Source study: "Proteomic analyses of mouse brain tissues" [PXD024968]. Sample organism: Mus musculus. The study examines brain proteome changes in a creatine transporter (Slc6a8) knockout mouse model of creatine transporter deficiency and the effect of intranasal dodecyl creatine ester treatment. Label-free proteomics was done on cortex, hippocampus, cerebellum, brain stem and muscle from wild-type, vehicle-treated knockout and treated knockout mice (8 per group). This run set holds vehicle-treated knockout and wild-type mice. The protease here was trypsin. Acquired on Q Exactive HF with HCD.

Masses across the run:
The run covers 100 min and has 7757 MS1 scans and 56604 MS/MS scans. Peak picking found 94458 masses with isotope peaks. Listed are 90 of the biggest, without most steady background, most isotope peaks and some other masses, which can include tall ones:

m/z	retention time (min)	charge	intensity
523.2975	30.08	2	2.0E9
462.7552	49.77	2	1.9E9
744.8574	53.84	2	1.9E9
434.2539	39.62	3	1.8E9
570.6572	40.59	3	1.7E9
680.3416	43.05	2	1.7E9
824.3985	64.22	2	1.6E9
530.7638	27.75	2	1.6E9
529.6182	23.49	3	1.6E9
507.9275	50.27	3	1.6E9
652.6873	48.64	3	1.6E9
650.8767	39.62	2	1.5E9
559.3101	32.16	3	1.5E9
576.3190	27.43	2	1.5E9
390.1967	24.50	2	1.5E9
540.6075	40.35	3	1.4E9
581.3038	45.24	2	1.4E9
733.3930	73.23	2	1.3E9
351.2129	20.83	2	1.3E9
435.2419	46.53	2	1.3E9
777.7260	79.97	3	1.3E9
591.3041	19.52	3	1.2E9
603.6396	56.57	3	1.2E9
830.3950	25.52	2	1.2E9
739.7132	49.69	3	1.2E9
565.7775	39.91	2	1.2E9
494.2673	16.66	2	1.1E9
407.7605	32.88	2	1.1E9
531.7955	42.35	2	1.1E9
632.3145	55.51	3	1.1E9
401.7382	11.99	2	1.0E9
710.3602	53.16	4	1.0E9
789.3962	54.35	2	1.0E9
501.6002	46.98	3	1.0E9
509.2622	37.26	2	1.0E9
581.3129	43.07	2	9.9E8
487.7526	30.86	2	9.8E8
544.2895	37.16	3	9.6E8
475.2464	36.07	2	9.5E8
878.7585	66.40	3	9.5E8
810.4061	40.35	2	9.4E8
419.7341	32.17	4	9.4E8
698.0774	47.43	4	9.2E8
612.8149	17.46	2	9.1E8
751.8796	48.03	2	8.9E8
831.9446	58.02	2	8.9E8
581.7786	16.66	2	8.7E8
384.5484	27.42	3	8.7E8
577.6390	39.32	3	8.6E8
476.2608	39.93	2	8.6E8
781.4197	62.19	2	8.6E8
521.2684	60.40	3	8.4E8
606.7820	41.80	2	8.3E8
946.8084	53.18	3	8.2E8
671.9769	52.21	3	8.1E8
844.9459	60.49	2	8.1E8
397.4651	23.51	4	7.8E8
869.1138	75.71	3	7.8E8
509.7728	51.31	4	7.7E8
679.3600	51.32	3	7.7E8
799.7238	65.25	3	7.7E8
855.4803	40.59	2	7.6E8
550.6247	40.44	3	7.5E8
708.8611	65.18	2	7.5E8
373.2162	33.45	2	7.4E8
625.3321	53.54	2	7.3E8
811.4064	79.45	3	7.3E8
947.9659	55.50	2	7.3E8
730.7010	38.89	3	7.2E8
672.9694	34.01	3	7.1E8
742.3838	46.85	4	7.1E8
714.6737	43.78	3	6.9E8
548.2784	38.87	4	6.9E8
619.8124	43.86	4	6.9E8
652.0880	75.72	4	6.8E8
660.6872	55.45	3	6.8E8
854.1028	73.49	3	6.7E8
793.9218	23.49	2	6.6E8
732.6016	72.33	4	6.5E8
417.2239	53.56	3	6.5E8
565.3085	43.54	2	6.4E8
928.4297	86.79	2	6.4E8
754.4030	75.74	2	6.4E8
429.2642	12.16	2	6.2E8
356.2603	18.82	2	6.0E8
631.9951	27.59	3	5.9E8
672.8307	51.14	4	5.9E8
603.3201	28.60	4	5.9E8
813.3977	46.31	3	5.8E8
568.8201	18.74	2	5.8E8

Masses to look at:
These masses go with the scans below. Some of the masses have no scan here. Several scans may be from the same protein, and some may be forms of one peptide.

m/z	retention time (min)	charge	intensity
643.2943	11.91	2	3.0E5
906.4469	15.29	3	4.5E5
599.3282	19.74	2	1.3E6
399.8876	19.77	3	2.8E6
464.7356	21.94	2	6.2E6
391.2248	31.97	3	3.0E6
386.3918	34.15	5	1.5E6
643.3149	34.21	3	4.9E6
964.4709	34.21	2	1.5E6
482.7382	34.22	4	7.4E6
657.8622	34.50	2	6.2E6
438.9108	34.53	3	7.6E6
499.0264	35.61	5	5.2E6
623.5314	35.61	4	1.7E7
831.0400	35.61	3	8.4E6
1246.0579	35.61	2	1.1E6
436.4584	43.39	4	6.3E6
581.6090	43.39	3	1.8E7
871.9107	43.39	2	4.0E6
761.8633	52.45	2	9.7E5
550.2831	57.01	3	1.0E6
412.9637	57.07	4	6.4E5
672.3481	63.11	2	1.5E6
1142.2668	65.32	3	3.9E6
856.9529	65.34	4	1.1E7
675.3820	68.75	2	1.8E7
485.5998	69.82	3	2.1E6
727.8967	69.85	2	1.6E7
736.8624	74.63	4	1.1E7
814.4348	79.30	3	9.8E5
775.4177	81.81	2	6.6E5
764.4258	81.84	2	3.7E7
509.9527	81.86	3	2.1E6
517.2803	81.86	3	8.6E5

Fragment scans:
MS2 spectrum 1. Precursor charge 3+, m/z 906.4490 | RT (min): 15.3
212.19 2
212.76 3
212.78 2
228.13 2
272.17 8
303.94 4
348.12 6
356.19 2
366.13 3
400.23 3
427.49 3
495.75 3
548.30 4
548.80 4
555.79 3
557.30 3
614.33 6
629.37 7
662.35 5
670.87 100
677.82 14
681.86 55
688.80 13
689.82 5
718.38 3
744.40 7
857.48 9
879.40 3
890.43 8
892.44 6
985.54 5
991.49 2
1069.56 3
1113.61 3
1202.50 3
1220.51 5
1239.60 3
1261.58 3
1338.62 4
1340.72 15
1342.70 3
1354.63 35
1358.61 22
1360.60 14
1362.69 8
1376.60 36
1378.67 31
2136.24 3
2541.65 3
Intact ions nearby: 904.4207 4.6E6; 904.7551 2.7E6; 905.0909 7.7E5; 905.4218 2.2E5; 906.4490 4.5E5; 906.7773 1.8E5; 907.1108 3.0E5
Peak labels: nothing assigned
Best candidate: unassigned

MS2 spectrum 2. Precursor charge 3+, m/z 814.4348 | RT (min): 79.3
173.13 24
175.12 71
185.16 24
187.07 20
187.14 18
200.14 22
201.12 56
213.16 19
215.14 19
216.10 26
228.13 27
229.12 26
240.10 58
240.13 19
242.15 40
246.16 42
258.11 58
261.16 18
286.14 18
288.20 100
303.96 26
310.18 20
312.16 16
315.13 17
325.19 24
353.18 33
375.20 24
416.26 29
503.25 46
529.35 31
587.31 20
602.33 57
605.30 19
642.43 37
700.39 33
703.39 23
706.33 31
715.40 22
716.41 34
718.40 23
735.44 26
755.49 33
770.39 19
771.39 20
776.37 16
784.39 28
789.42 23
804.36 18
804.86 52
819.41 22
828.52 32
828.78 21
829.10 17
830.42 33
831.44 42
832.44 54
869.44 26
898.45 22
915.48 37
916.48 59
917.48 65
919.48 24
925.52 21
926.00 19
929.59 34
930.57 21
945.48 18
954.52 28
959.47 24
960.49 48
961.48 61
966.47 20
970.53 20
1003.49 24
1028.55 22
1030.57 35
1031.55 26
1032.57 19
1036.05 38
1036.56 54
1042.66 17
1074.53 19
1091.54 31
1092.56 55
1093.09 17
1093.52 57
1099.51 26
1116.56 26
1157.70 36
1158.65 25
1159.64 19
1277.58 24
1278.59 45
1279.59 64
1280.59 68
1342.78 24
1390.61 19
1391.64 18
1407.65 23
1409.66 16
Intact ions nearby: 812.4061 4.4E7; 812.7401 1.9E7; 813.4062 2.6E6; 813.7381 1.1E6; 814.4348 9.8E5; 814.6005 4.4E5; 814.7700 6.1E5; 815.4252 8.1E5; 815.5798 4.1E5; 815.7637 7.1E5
Peak labels:
ion	m/z
y1+ +R	175.12
y3+ +LQ	416.26
y4+ +I	529.35
y5+ +L	642.43
y7+ +SV	828.52
y8+ +T	929.59
y9+ +L	1042.66
y10+ +D	1157.70
y12+ +GK	1342.78
y17++	954.52
y18++ +Y	1036.05
b2+ +EQ	258.11
b9+	1099.51
b2-H2O+	240.10
b3-H2O+	353.18
y18++ iso1	1036.56
Best candidate: EQIYSSLDYGKDLTSVLILQR (confidence 99%)

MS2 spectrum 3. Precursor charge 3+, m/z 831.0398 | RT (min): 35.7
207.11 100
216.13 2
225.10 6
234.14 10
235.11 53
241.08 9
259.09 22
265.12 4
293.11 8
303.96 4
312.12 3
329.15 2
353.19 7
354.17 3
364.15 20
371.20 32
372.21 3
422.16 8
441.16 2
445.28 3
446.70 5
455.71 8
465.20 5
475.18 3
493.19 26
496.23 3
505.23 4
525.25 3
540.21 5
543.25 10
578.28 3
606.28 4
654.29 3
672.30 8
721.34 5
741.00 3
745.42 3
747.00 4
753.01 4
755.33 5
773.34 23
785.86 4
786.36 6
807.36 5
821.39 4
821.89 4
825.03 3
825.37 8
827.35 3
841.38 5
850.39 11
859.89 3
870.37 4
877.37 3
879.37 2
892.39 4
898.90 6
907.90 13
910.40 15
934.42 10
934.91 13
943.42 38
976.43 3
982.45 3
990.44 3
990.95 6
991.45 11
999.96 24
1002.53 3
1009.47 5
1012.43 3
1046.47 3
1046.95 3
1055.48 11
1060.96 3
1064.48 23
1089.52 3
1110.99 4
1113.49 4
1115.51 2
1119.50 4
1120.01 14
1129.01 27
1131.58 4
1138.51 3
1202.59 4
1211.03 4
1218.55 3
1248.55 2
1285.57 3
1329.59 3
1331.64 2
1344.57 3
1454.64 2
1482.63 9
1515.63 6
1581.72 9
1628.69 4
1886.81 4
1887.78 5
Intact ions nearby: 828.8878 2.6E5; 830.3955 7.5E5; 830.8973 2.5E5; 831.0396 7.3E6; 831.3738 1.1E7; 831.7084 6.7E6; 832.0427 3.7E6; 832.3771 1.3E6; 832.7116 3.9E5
Peak labels:
ion	m/z
y2+ +SK	234.14
y3+ +H	371.20
y5+ +GD	543.25
y6+ +E	672.30
y7+ +T	773.34
y8+ +H	910.40
y8++	455.71
y9+ +V	1009.47
y9++	505.23
y10+ +E	1138.51
y11+ +F	1285.57
y12++ +R	721.34
y13++ +E	785.86
y14++ +E	850.39
y15++ +D	907.90
y16++ +A	943.42
y17++ +I	999.96
y18++ +E	1064.48
y19++ +E	1129.01
y19+++	753.01
y20+++ +Y	807.36
b2+ +AY	235.11
b3+ +E	364.15
b4+ +E	493.19
b5+ +I	606.28
b12+	1482.63
b13+ +V	1581.72
b14++ +H	859.89
b18++	1060.96
y2-H2O+	216.13
y3-H2O+	353.19
y5-H2O+	525.25
y6-H2O+	654.29
y7-H2O+	755.33
y8-H2O+	892.39
y8-H2O++	446.70
y9-H2O+	991.45
y9-H2O++	496.23
y14-H2O++	841.38
y15-H2O++	898.90
y16-H2O++	934.42
y16-NH3++	934.91
y17-H2O++	990.95
y18-H2O++	1055.48
y19-H2O++	1120.01
b4-H2O+	475.18
a2+	207.11
a4+	465.20
a12+	1454.64
precursor-H2O+++	825.03
precursor-NH3+++	825.37
int. HS	225.10
int. EE-H2O	241.08
int. EE	259.09
int. YE-CO	265.12
int. YE	293.11
int. YEE	422.16
y13++ iso1	786.36
Best candidate: AYEEIADEERFEVHTEGDHSK (confidence 99%)
Likely interfering peptide: QAEEAEEQSNVNLAK (2+, m/z 830.40): b3+ 329.15, y4+ 445.28, y7+ 745.42, y9+ 1002.53, y12+ 1331.64

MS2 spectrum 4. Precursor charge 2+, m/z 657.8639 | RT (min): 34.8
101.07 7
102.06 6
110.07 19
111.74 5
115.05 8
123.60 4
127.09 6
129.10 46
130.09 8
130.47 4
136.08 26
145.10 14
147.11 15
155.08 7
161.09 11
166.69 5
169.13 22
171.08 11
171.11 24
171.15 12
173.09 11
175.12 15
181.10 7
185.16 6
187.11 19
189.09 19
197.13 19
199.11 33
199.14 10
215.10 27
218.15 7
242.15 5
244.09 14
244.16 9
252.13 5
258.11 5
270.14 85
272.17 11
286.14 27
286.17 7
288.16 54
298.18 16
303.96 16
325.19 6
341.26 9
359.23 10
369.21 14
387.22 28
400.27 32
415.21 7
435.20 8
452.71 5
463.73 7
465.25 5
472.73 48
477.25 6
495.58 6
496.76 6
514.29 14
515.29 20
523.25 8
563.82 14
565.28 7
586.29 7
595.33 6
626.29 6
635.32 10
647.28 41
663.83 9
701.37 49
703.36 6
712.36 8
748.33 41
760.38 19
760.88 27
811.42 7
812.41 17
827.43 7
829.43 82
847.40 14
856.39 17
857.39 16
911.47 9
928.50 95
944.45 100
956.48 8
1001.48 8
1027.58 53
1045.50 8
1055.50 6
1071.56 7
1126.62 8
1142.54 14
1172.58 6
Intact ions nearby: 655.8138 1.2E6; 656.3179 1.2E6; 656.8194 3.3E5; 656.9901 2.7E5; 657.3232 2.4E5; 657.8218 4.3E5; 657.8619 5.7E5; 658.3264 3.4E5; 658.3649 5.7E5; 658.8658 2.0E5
Peak labels:
ion	m/z
y1+ +K	147.11
y2+ +P	244.16
y3+ +R	400.27
y4+ +D	515.29
y5+ +W	701.37
y6+ +Q	829.43
y6++	415.21
y7+ +V	928.50
y8+ +V	1027.58
y8++	514.29
y9+ +V	1126.62
y9++	563.82
b2+ +TS	189.09
b3+ +V	288.16
b4+ +V	387.22
b9+	1071.56
y1-H2O+	129.10
y1-NH3+	130.09
y6-H2O+	811.42
y6-NH3+	812.41
y7-NH3+	911.47
b2-H2O+	171.08
b3-H2O+	270.14
b4-H2O+	369.21
a2+	161.09
a4+	359.23
int. VV-CO	171.15
int. SV	187.11
int. VV	199.14
immonium Q	101.07
Best candidate: TSVVVQWDRPK (confidence 99%)
Likely interfering peptide: ATPTPVTPDMER (2+, m/z 657.82): b2+ 173.09, y1+ 175.12, y3+ 435.20, y5+ 647.28, y6+ 748.33, y8+ 944.45, y9+ 1045.50, y10+ 1142.54

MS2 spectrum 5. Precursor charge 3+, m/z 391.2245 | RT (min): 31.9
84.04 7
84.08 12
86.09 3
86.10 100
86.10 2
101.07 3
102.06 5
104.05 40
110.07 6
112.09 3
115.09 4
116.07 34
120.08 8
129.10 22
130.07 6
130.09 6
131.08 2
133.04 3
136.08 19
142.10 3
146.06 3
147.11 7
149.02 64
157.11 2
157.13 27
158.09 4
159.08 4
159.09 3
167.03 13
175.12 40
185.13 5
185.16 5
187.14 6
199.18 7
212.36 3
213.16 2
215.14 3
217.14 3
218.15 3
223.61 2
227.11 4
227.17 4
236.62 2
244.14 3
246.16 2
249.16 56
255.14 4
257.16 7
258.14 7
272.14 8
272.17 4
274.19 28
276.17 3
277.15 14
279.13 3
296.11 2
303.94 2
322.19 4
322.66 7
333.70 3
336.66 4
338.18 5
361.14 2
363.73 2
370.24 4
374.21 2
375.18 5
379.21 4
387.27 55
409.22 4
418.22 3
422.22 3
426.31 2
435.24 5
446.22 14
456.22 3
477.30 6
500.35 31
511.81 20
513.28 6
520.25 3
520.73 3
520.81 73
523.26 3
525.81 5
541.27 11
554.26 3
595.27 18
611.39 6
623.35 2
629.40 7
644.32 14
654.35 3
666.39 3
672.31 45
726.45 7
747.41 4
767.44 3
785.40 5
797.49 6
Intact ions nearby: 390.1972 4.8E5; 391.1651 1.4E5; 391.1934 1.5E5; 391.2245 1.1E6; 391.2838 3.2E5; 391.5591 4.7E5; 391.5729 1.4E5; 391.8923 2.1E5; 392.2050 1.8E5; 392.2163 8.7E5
Peak labels:
ion	m/z
y1+ +R	175.12
y2+ +V	274.19
y3+ +L	387.27
y4+ +I	500.35
y5+ +E	629.40
y6+ +P	726.45
y6++	363.73
y7+ +A	797.49
y8++ +R	477.30
y9++ +S	520.81
b3+ +MSR	375.18
b4+ +A	446.22
b4++	223.61
b5++ +P	272.14
b6+ +E	672.31
b6++	336.66
b7+ +I	785.40
y1-H2O+	157.11
y1-NH3+	158.09
y2-NH3+	257.16
y3-NH3+	370.24
y5-H2O+	611.39
y9-H2O++	511.81
a4+	418.22
a6+	644.32
int. LV-CO	185.16
int. IL-CO	199.18
int. LV	213.16
int. IL	227.17
int. SR	244.14
immonium E-H2O	84.04
immonium L/I	86.10
immonium E	102.06
immonium M	104.05
immonium R-NH3	112.09
Best candidate: MSRAPEILVR (confidence 99%)

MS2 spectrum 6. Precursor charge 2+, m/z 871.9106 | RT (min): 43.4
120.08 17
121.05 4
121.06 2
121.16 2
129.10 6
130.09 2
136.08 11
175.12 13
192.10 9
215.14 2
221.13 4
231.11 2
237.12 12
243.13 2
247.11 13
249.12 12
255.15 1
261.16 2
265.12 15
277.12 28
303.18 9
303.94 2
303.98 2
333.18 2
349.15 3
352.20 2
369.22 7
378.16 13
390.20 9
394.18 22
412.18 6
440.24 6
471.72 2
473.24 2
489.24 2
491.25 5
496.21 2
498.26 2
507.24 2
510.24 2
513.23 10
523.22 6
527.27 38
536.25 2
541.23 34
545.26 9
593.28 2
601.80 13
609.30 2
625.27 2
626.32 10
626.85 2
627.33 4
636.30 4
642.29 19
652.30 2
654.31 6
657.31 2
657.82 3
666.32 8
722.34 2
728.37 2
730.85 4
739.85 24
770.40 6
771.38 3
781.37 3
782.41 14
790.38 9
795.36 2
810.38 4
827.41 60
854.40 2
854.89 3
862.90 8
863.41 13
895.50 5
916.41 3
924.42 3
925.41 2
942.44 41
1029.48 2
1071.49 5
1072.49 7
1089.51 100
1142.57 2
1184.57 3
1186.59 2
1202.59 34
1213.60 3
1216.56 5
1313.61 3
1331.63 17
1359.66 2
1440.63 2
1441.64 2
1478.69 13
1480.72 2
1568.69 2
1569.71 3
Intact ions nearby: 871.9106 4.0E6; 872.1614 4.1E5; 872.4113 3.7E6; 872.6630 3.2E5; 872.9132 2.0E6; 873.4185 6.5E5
Peak labels:
ion	m/z
y1+ +R	175.12
y2+ +Q	303.18
y3+ +H	440.24
y4+ +S	527.27
y5+ +D	642.29
y6+ +K	770.40
y7+ +G	827.41
y8+ +D	942.44
y8++	471.72
y9+ +F	1089.51
y9++	545.26
y10+ +I	1202.59
y10++	601.80
y11+ +E	1331.63
y11++	666.32
y12+ +F	1478.69
y12++	739.85
y13++ +T	790.38
b2+ +YT	265.12
b3+ +F	412.18
b4+ +E	541.23
b5+ +I	654.31
b7+ +FD	916.41
b10+ +GKD	1216.56
b11++ +S	652.30
b13+ +HQ	1568.69
y4-NH3+	510.24
y5-NH3+	625.27
y7-NH3+	810.38
y8-H2O+	924.42
y8-NH3+	925.41
y9-H2O+	1071.49
y9-NH3+	1072.49
y9-H2O++	536.25
y10-H2O+	1184.57
y10-NH3++	593.28
y11-H2O+	1313.61
y11-H2O++	657.31
y12-H2O++	730.85
y13-H2O++	781.37
b2-H2O+	247.11
b3-H2O+	394.18
b4-H2O+	523.22
b5-H2O+	636.30
a2+	237.12
a4+	513.23
a5+	626.32
precursor-H2O++	862.90
int. EI-CO	215.14
int. TF-CO	221.13
int. TF-H2O	231.11
int. EI	243.13
int. TF	249.12
int. IF	261.16
int. FE	277.12
int. TFE	378.16
int. FEI	390.20
int. TFEI	491.25
immonium F	120.08
immonium Y	136.08
y11-H2O++ iso1	657.82
precursor-H2O++ iso1	863.41
b13+ iso1	1569.71
Best candidate: YTFEIFDGKDSHQR (confidence 99%)

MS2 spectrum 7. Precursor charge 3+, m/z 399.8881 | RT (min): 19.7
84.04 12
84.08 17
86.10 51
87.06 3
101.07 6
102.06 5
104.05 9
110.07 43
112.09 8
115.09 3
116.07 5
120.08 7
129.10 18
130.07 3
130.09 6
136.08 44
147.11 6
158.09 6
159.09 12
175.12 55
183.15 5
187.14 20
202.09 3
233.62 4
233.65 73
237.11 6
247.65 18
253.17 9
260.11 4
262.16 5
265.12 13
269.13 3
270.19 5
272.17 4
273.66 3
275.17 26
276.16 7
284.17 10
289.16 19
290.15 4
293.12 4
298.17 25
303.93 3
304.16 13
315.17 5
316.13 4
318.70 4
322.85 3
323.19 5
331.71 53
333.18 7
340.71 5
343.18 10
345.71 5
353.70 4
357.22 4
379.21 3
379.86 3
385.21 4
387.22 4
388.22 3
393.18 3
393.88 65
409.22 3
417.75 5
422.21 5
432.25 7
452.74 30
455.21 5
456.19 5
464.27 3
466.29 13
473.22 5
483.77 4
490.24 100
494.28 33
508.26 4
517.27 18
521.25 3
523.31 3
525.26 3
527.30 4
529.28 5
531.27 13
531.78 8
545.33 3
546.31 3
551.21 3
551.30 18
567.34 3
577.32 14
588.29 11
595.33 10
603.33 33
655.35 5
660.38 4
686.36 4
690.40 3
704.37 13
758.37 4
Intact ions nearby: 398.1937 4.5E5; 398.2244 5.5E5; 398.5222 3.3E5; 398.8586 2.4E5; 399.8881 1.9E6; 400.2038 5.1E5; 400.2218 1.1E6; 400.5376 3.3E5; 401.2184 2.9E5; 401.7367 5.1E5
Peak labels:
ion	m/z
y1+ +R	175.12
y2+ +E	304.16
y3+ +W	490.24
y4+ +I	603.33
y5+ +T	704.37
b2+ +LR	270.19
b3+ +S	357.22
b4+ +H	494.28
b4++	247.65
b5+ +T	595.33
b5++	298.17
y1-NH3+	158.09
y3-NH3+	473.22
y3-NH3++	237.11
y5-H2O+	686.36
b2-NH3+	253.17
b5-H2O+	577.32
b5-H2O++	289.16
b6-H2O+	690.40
b6-H2O++	345.71
a4+	466.29
precursor-H2O+++	393.88
int. WE	316.13
immonium E-H2O	84.04
immonium L/I	86.10
immonium E	102.06
immonium H	110.07
immonium R-NH3	112.09
immonium W	159.09
Best candidate: LRSHTIWER (confidence 99%)

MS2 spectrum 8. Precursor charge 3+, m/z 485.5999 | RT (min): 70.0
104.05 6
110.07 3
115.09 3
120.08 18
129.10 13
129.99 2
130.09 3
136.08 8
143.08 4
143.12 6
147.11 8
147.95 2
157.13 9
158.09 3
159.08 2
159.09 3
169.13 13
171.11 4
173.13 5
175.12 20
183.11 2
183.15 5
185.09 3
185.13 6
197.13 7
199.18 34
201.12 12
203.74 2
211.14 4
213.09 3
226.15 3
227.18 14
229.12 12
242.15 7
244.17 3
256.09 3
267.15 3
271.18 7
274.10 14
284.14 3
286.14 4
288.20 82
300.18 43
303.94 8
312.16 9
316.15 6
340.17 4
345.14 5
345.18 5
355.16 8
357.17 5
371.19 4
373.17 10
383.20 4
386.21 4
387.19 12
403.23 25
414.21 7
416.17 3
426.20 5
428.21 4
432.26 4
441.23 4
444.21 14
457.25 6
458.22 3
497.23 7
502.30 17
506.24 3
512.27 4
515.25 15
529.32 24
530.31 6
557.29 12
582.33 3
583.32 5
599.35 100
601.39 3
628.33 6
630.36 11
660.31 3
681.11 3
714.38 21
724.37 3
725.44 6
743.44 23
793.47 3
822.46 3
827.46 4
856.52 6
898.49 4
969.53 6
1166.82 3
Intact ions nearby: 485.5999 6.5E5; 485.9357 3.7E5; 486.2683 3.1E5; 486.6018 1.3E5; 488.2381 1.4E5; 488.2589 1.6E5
Peak labels:
ion	m/z
y1+ +R	175.12
y2+ +L	288.20
y3+ +D	403.23
y4+ +V	502.30
y5+ +P	599.35
y5++	300.18
y6+ +D	714.38
y7+ +L	827.46
y8+ +A	898.49
y9+ +A	969.53
b2+ +IS	201.12
b3+ +D	316.15
b4+ +A	387.19
b6+ +VA	557.29
b7+ +A	628.33
y1-NH3+	158.09
y2-NH3+	271.18
y3-NH3+	386.21
y5-NH3+	582.33
b2-H2O+	183.11
a2+	173.13
int. AA-CO	115.09
int. AA	143.08
int. AV-CO	143.12
int. AL-CO	157.13
int. PV-CO	169.13
int. AV	171.11
int. DP-CO	185.09
int. AL	185.13
int. PV	197.13
int. DP	213.09
int. LD	229.12
int. AVA	242.15
int. SDA-H2O	256.09
int. SDA	274.10
int. DAV	286.14
int. DPV	312.16
int. AALD	371.19
int. SDAV	373.17
Best candidate: ISDAVAALDPVDLR (confidence 99%)

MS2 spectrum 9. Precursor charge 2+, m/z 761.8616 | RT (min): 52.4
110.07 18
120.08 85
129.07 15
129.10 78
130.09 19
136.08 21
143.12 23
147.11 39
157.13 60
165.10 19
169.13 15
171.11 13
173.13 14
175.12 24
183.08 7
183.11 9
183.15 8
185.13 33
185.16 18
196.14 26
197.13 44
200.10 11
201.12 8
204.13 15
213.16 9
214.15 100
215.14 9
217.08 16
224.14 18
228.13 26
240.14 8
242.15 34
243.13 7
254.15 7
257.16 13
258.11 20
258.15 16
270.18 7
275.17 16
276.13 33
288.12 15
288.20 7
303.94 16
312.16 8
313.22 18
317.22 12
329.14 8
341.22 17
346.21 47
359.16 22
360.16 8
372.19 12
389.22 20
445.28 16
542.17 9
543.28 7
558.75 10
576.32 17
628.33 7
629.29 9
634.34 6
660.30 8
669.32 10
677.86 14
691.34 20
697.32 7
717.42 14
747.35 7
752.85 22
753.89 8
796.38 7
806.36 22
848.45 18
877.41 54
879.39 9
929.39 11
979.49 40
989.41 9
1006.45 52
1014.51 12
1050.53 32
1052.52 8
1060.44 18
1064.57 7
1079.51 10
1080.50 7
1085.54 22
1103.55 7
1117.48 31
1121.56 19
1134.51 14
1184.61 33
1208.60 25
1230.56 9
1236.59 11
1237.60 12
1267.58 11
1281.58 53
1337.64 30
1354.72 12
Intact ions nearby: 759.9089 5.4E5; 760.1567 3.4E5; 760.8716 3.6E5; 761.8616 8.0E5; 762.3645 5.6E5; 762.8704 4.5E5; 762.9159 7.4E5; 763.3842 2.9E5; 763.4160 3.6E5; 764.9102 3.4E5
Peak labels:
ion	m/z
y1+ +K	147.11
y2+ +Q	275.17
y3+ +A	346.21
y4+ +V	445.28
y5+ +M	576.32
y6+ +D	691.34
y7+ +D	806.36
y8+ +A	877.41
y9+ +E	1006.45
y10+ +Q	1134.51
y11+ +F	1281.58
b2+ +QI	242.15
b3+ +F	389.22
y1-H2O+	129.10
y1-NH3+	130.09
y2-H2O+	257.16
y2-NH3+	258.15
y9-NH3+	989.41
y10-NH3+	1117.48
y10-H2O++	558.75
b2-H2O+	224.14
b3-NH3+	372.19
b5-NH3+	629.29
b8-H2O+	929.39
b9-H2O+	1060.44
b11-H2O+	1230.56
a2+	214.15
precursor-H2O++	752.85
int. QEA	329.14
immonium F	120.08
Best candidate: QIFQEADDMVAQK (confidence 99%)

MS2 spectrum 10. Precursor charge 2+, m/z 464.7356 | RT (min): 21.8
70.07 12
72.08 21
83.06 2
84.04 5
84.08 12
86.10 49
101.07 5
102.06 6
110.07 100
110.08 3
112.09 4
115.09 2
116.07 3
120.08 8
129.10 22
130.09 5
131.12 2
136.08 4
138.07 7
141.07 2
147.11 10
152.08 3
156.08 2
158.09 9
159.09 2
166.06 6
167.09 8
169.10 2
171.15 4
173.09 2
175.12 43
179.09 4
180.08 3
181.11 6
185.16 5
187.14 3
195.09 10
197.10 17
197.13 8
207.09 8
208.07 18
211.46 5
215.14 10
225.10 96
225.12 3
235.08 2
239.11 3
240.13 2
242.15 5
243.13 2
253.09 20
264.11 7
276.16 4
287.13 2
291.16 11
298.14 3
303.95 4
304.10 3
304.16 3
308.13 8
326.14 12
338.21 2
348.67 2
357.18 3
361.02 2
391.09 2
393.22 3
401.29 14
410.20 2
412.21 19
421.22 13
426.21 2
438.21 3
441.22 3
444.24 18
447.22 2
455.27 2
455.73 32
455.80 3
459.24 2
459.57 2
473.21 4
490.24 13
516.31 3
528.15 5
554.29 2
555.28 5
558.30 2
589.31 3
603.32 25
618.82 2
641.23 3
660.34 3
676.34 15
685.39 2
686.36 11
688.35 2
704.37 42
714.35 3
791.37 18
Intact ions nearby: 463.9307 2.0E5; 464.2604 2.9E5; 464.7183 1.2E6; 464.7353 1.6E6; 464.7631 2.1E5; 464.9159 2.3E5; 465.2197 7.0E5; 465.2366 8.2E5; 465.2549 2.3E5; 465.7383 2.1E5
Relative to scan 7, the neutral mass is about 269.19 Da lighter. Recurring here: scan 7's y1+, y2+, y3+, y4+ and y5+. Moved by the same mass: that scan's b4+ to 225.10 (b2+ here), b5+ to 326.14 (b3+ here).
Peak labels:
ion	m/z
y1+ +R	175.12
y2+ +E	304.16
y3+ +W	490.24
y4+ +I	603.32
y5+ +T	704.37
y6++ +H	421.22
b2+ +SH	225.10
b3+ +T	326.14
y1-NH3+	158.09
y2-NH3+	287.13
y3-NH3+	473.21
y5-H2O+	686.36
y6-H2O++	412.21
b2-H2O+	207.09
b3-H2O+	308.13
a2+	197.10
precursor-H2O++	455.73
int. TI-CO	187.14
int. TI-H2O	197.13
int. TI	215.14
int. HT	239.11
immonium E-H2O	84.04
immonium L/I	86.10
immonium E	102.06
immonium H	110.07
immonium R-NH3	112.09
immonium W	159.09
Best candidate: SHTIWER (confidence 99%)
Likely interfering peptide: HDC(+57.02)DLLR (2+, m/z 464.72): b2+ 253.09, y3+ 401.29, y4+ 516.31, b4+ 528.15, b5+ 641.23, y5+ 676.34, y6+ 791.37

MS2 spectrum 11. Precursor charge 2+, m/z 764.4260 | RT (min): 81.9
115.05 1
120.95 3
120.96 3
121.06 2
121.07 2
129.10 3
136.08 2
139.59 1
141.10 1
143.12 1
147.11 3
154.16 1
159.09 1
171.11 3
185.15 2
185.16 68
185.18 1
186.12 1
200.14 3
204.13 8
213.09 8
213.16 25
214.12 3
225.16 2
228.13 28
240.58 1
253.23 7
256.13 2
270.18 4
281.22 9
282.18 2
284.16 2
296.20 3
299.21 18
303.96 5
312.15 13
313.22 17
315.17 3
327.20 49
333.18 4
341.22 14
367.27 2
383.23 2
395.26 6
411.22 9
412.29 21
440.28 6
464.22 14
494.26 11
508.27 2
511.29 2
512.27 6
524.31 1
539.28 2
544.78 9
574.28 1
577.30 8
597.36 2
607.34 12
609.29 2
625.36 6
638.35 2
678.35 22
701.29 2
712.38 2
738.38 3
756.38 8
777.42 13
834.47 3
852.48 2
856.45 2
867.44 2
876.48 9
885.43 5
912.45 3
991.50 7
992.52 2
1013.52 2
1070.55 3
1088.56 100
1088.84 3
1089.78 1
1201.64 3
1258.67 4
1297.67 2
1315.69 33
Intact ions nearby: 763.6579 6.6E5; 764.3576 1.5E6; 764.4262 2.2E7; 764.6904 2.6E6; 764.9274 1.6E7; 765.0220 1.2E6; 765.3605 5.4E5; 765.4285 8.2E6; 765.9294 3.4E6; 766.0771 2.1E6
Peak labels:
ion	m/z
y1+ +K	147.11
y2+ +G	204.13
y3+ +E	333.18
y4+ +M	464.22
y5+ +I	577.30
y6+ +T	678.35
y7+ +V	777.42
y8+ +V	876.48
y9+ +D	991.50
y10+ +P	1088.56
y10++	544.78
y11+ +L	1201.64
y12+ +G	1258.67
y13+ +G	1315.69
b2+ +VI	213.16
b3+ +G	270.18
b4+ +G	327.20
b5+ +L	440.28
y1-H2O+	129.10
y2-H2O+	186.12
y3-H2O+	315.17
y10-H2O+	1070.55
y13-H2O+	1297.67
a2+	185.16
a4+	299.21
a5+	412.29
int. GG	115.05
int. IG-CO	143.12
int. IG	171.11
int. PD	213.09
int. IGG	228.13
int. PDV	312.15
int. IGGL	341.22
int. PDVV	411.22
int. PDVVT	512.27
Best candidate: VIGGLPDVVTIMEGK (confidence 99%)

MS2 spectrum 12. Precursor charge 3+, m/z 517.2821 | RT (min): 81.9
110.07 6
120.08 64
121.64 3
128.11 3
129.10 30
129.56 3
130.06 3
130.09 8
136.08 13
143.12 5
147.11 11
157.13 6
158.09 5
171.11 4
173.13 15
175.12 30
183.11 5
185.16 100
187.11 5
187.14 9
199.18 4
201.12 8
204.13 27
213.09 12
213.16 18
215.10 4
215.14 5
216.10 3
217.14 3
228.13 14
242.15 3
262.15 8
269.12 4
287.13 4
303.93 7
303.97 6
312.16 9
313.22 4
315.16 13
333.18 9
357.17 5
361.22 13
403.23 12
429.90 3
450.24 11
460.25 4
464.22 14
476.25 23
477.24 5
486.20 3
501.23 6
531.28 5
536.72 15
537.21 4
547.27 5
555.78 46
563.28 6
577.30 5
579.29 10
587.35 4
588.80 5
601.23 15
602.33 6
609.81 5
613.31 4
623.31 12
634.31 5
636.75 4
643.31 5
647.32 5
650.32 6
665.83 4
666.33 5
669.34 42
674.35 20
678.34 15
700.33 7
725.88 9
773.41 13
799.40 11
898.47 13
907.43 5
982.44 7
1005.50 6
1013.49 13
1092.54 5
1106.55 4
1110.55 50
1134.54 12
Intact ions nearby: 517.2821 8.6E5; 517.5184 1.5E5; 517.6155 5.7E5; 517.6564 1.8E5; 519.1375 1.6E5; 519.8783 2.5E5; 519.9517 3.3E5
Compared with scan 11, this peptide measures about 21.99 Da heavier. The peaks in common include scan 11's b2+, y1+, y2+, y3+, y4+, y5+ and y6+. Shifted by that mass, divided by the ion's charge: scan 11's y9+ to 1013.49, y10+ to 1110.55, y10++ to 555.78.
Peak labels:
ion	m/z
y1+ +K	147.11
y2+ +G	204.13
y3+ +E	333.18
y4+ +M	464.22
y5+ +I	577.30
y6+ +T	678.34
y9+ +D(+21.98)VV	1013.49
y10+ +P	1110.55
y10++	555.78
y13++ +GGL	669.34
y14++ +I	725.88
b2+ +VI	213.16
b7+	674.35
b8+ +V	773.41
y1-H2O+	129.10
y1-NH3+	130.09
y2-NH3+	187.11
y3-H2O+	315.16
y10-H2O+	1092.54
y10-NH3++	547.27
a2+	185.16
int. IG-CO	143.12
int. IG	171.11
int. VT-CO	173.13
int. VT-H2O	183.11
int. TI-CO	187.14
int. VT	201.12
int. TI	215.14
int. IGG	228.13
Best candidate: VIGGLPDVVTIMEGK, carrying a sodium ion in place of a proton (+21.982 Da) at an undetermined site (confidence 90%)

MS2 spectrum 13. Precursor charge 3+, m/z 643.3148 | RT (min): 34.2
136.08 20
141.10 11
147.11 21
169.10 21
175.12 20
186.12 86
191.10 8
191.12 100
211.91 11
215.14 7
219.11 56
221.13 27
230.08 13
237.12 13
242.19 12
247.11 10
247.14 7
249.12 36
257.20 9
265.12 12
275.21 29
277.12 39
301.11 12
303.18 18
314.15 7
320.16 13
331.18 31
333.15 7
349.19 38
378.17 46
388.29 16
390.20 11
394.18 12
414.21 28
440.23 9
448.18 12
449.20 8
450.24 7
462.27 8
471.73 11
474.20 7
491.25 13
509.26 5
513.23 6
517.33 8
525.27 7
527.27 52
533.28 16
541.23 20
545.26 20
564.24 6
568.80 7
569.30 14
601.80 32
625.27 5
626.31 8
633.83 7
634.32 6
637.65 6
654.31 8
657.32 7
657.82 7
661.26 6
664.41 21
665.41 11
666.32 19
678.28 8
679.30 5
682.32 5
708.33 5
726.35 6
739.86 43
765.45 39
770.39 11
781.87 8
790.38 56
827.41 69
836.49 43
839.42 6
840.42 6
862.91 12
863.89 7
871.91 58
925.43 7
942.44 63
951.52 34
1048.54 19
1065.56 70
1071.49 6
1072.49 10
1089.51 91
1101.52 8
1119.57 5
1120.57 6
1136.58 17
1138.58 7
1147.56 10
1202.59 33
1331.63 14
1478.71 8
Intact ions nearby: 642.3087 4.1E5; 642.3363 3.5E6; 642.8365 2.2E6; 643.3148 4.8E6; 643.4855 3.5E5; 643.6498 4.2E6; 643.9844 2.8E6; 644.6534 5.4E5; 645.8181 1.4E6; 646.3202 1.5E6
Compared with scan 6, the neutral mass is about 185.12 Da heavier. Recurring here: scan 6's y9++, y10+, y10++, y11+, y11++, y12+, y12++ and y13++. Shifted by that mass: scan 6's b2+ to 450.24 (b4+ here), b4+ to 726.35 (b6+ here), b5+ to 839.42 (b7+ here), b7+ to 1101.52 (b9+ here).
Peak labels:
ion	m/z
y1+ +R	175.12
y2+ +Q	303.18
y3+ +H	440.23
y4+ +S	527.27
y6+ +KD	770.39
y7+ +G	827.41
y7++	414.21
y8+ +D	942.44
y8++	471.73
y9+ +F	1089.51
y9++	545.26
y10+ +I	1202.59
y10++	601.80
y11+ +E	1331.63
y11++	666.32
y12+ +F	1478.71
y12++	739.86
y13++ +T	790.38
y14++ +Y	871.91
b2+ +GK	186.12
b3+ +Y	349.19
b4+ +T	450.24
b6+ +FE	726.35
b7+ +I	839.42
b9+ +FD	1101.52
y4-H2O+	509.26
y5-NH3+	625.27
y9-H2O+	1071.49
y9-NH3+	1072.49
y11-H2O++	657.32
y11-NH3++	657.82
y13-NH3++	781.87
y14-H2O++	862.91
b2-NH3+	169.10
b3-H2O+	331.18
b6-H2O+	708.33
precursor-NH3+++	637.65
int. TF-CO	221.13
int. YT-CO	237.12
int. YT-H2O	247.11
int. TF	249.12
int. YT	265.12
int. FE	277.12
int. TFE	378.17
int. FEI	390.20
int. TFEI	491.25
int. YTFE	541.23
immonium Y	136.08
b7+ iso1	840.42
Best candidate: GKYTFEIFDGKDSHQR (confidence 99%)

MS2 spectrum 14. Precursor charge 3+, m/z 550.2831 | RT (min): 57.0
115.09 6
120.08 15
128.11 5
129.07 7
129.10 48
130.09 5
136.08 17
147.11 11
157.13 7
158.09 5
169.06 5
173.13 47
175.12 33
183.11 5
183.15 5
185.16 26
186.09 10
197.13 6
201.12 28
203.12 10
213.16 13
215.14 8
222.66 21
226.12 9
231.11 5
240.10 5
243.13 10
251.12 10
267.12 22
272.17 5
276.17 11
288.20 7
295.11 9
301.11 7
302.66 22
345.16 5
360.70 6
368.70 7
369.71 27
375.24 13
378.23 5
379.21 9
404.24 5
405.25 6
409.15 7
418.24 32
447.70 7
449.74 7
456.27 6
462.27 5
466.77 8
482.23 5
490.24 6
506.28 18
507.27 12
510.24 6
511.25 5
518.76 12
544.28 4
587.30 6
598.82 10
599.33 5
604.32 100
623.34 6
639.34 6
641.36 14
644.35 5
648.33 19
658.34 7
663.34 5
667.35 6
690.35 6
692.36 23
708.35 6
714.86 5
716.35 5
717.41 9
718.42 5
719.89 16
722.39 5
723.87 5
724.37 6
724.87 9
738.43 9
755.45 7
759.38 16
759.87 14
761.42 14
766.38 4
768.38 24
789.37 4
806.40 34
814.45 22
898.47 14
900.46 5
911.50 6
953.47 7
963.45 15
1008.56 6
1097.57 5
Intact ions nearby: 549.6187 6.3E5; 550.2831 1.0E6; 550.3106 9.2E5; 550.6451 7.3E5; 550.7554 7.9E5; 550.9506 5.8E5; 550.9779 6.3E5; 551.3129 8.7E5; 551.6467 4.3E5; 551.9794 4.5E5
Peak labels:
ion	m/z
y1+ +R	175.12
y3++ +LR	222.66
y6+ +PVD	755.45
y6++	378.23
y8++ +LD(+37.95)	511.25
y12++	667.35
y13++ +D	724.87
y14++ +S	768.38
b2+ +IS	201.12
y1-NH3+	158.09
y5-NH3+	641.36
y6-NH3+	738.43
y6-NH3++	369.71
y12-H2O++	658.34
y13-NH3++	716.35
y14-H2O++	759.38
y14-NH3++	759.87
b2-H2O+	183.11
a2+	173.13
precursor-H2O+++	544.28
Best candidate: ISDAVAALDPVDLRR and a calcium ion in place of two protons (+37.947 Da), position not fixed by the fragments (confidence 90%)

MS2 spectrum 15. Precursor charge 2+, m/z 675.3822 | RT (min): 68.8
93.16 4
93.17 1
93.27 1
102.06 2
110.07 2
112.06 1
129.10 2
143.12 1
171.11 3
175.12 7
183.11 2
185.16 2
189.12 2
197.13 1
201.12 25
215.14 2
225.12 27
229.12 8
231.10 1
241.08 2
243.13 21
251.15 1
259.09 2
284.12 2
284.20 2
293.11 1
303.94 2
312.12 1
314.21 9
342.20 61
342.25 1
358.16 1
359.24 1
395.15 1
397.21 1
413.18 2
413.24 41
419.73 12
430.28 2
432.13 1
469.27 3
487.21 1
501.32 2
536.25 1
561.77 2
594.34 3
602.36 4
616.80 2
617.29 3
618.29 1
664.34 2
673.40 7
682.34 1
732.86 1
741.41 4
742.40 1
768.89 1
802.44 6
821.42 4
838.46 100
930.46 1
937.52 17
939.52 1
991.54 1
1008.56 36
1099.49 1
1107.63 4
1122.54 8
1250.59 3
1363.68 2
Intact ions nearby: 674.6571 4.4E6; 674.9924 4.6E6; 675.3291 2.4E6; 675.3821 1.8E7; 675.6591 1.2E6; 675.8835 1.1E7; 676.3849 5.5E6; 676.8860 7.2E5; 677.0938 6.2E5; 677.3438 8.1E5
Peak labels:
ion	m/z
y1+ +R	175.12
y4+ +YQK	594.34
y5+ +F	741.41
y6+ +P	838.46
y6++	419.73
y7+ +V	937.52
y7++	469.27
y8+ +A	1008.56
y9+ +V	1107.63
b2+ +(+42.01)-SL	243.13
b3+ +V	342.20
b4+ +A	413.24
y6-NH3+	821.42
y8-NH3+	991.54
b2-H2O+	225.12
a1+	102.06
a2+	215.14
a3+	314.21
int. VA-CO	143.12
int. VA	171.11
int. VP	197.13
int. LVA	284.20
int. PFYQ	536.25
int. PFYQK	664.34
Best candidate: (+42.01)-SLVAVPFYQKR (confidence 99%)

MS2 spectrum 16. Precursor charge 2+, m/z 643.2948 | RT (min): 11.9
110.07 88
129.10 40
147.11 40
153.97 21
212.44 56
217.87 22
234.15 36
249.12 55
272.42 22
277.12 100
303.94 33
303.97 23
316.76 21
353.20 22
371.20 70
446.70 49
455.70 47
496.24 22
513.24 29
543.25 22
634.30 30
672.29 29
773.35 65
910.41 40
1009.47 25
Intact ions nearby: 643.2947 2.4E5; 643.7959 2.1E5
Relative to scan 3, this peptide measures about 1205.52 Da lighter. The peaks in common include that scan's y2+, y3+, y5+, y6+, y7+, y8+, y8++ and y9+. Shifted by that mass: scan 3's b12+ to 277.12 (b2+ here).
Peak labels:
ion	m/z
y1+ +K	147.11
y2+ +S	234.15
y3+ +H	371.20
y5+ +GD	543.25
y6+ +E	672.29
y7+ +T	773.35
y8+ +H	910.41
y8++	455.70
y9+ +V	1009.47
b2+ +FE	277.12
b4+ +VH	513.24
y1-H2O+	129.10
y3-H2O+	353.20
y8-H2O++	446.70
y9-H2O++	496.24
a2+	249.12
precursor-H2O++	634.30
immonium H	110.07
Best candidate: FEVHTEGDHSK (confidence 99%)

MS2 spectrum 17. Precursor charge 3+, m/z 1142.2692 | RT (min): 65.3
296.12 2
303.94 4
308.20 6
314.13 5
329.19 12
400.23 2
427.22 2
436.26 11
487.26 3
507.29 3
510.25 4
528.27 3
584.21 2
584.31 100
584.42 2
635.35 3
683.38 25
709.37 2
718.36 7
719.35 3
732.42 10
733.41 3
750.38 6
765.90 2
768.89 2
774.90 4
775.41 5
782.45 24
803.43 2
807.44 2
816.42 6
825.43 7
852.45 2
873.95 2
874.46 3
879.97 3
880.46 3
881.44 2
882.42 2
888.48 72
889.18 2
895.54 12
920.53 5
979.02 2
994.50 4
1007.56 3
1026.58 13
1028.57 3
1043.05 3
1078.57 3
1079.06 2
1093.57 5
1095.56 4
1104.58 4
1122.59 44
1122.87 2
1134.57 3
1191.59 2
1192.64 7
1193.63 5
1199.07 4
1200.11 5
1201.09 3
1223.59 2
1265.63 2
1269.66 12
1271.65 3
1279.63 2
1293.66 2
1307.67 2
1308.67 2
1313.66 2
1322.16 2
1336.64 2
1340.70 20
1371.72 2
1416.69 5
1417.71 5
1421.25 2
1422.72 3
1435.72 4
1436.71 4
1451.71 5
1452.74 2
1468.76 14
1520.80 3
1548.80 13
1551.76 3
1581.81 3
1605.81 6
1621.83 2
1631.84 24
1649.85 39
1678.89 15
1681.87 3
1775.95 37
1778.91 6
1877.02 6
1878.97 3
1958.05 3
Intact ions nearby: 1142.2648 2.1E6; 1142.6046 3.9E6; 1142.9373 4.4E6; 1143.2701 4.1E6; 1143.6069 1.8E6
Peak labels:
ion	m/z
y3+ +PGR	329.19
y4+ +A	400.23
y5+ +S	487.26
y6+ +P	584.31
y7+ +V	683.38
y8+ +V	782.45
y9+ +I	895.54
y10+ +M	1026.58
y12+ +QD	1269.66
y13+ +A	1340.70
y14+ +Q	1468.76
y16+ +PI	1678.89
y17+ +P	1775.95
y17++	888.48
b9+	920.53
b10+ +S	1007.56
b11+ +D	1122.59
b14+ +PSE	1435.72
b14++	718.36
b15+ +I	1548.80
b15++	774.90
b16+ +T	1649.85
b16++	825.43
b17++ +P	873.95
b19++ +PI	979.02
b20++ +Q	1043.05
b21++ +A	1078.57
b23++ +QD	1200.11
b24++ +M	1265.63
b25++ +I	1322.16
b26++ +V	1371.72
b27++ +V	1421.25
y14-NH3+	1451.71
y17-NH3++	879.97
b7-H2O+	732.42
b7-NH3+	733.41
b11-H2O+	1104.58
b14-H2O+	1417.71
b15-H2O++	765.90
b16-H2O+	1631.84
b16-H2O++	816.42
b23-NH3++	1191.59
b25-NH3++	1313.66
a15+	1520.80
int. PSE-H2O	296.12
int. PPI	308.20
int. PSE	314.13
int. PSEI	427.22
int. PPIQ	436.26
int. PPIQA	507.29
int. PSEIT	528.27
int. PPIQAQ	635.35
b15++ iso1	775.41
b17++ iso1	874.46
Best candidate: VLSANKHGLSDPSEITPPIQAQDMIVVPSAPGR (confidence 99%)

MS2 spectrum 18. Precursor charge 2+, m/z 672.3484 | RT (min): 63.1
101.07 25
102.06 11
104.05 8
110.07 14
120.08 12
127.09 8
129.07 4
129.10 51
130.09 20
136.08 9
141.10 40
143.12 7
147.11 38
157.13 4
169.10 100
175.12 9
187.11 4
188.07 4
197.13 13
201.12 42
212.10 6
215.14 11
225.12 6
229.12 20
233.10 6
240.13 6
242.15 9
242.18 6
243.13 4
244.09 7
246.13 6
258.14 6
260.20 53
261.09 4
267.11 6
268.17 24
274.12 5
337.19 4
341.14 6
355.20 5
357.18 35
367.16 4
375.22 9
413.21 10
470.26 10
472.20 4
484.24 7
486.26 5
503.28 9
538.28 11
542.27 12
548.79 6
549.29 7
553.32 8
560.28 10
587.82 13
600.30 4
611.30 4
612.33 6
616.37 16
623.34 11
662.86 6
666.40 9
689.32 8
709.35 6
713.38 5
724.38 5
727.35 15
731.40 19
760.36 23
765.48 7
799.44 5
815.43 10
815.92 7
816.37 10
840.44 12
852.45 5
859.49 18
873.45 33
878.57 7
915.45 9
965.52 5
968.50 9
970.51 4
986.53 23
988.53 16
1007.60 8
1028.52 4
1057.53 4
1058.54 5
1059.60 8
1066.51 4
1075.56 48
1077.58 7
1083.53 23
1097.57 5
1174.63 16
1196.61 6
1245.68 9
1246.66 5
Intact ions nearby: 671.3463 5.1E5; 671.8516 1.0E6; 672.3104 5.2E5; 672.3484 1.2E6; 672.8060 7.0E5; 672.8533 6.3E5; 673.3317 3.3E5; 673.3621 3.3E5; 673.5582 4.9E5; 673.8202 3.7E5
Peak labels: nothing assigned
Best candidate: no reliable match

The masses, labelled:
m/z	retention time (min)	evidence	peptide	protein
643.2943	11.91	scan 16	FEVHTEGDHSK	Myom2
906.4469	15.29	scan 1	no label	-
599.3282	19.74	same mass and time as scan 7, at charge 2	LRSHTIWER	Myom2
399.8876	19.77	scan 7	LRSHTIWER	Myom2
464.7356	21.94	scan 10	SHTIWER	Myom2
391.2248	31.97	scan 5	MSRAPEILVR	Myom2
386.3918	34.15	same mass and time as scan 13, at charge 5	GKYTFEIFDGKDSHQR	Myom2
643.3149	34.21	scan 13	GKYTFEIFDGKDSHQR	Myom2
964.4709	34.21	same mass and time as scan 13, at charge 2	GKYTFEIFDGKDSHQR	Myom2
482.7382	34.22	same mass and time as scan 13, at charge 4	GKYTFEIFDGKDSHQR	Myom2
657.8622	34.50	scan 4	TSVVVQWDRPK	Myom2
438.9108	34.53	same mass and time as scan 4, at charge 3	TSVVVQWDRPK	Myom2
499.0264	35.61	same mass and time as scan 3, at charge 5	AYEEIADEERFEVHTEGDHSK	Myom2
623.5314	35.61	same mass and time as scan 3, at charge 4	AYEEIADEERFEVHTEGDHSK	Myom2
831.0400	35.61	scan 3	AYEEIADEERFEVHTEGDHSK	Myom2
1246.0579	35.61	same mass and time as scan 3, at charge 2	AYEEIADEERFEVHTEGDHSK	Myom2
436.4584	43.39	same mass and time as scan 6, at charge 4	YTFEIFDGKDSHQR	Myom2
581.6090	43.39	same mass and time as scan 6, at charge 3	YTFEIFDGKDSHQR	Myom2
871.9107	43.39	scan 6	YTFEIFDGKDSHQR	Myom2
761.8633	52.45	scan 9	QIFQEADDMVAQK	Sptb
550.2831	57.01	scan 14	ISDAVAALDPVDLRR with a calcium ion in place of two protons (+37.947 Da) (unlocalised)	Myom2
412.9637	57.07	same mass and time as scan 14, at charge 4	ISDAVAALDPVDLRR with a calcium ion in place of two protons (+37.947 Da) (unlocalised)	Myom2
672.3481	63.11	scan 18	no label	-
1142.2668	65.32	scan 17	VLSANKHGLSDPSEITPPIQAQDMIVVPSAPGR	Myom2
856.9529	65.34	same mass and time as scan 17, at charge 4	VLSANKHGLSDPSEITPPIQAQDMIVVPSAPGR	Myom2
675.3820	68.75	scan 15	(+42.01)-SLVAVPFYQKR	Myom2
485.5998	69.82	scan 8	ISDAVAALDPVDLR	Myom2
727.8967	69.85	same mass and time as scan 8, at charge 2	ISDAVAALDPVDLR	Myom2
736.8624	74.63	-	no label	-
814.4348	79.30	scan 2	EQIYSSLDYGKDLTSVLILQR	Sptb
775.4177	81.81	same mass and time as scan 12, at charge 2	VIGGLPDVVTIMEGK with a sodium ion in place of a proton (+21.982 Da); the site is not settled	Myom2
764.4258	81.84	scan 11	VIGGLPDVVTIMEGK	Myom2
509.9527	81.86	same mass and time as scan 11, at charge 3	VIGGLPDVVTIMEGK	Myom2
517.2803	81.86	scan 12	VIGGLPDVVTIMEGK with a sodium ion in place of a proton (+21.982 Da); the site is not settled	Myom2

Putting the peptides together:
- Scans 2 and 9: 2 peptides of Spectrin beta chain, erythrocytic (Sptb, P15508). These scans cover residues 649-669 and 687-699 of its 2128 residues.
- Scans 3, 4, 5, 6, 7, 8, 10, 11, 12, 13, 14, 15, 16 and 17: 13 peptides of Myomesin 2 (Myom2, Q14BI5). These scans cover residues 2-12, 150-168, 471-485, 585-617, 626-636, 946-966, 1299-1314 and 1346-1360 of its 1463 residues.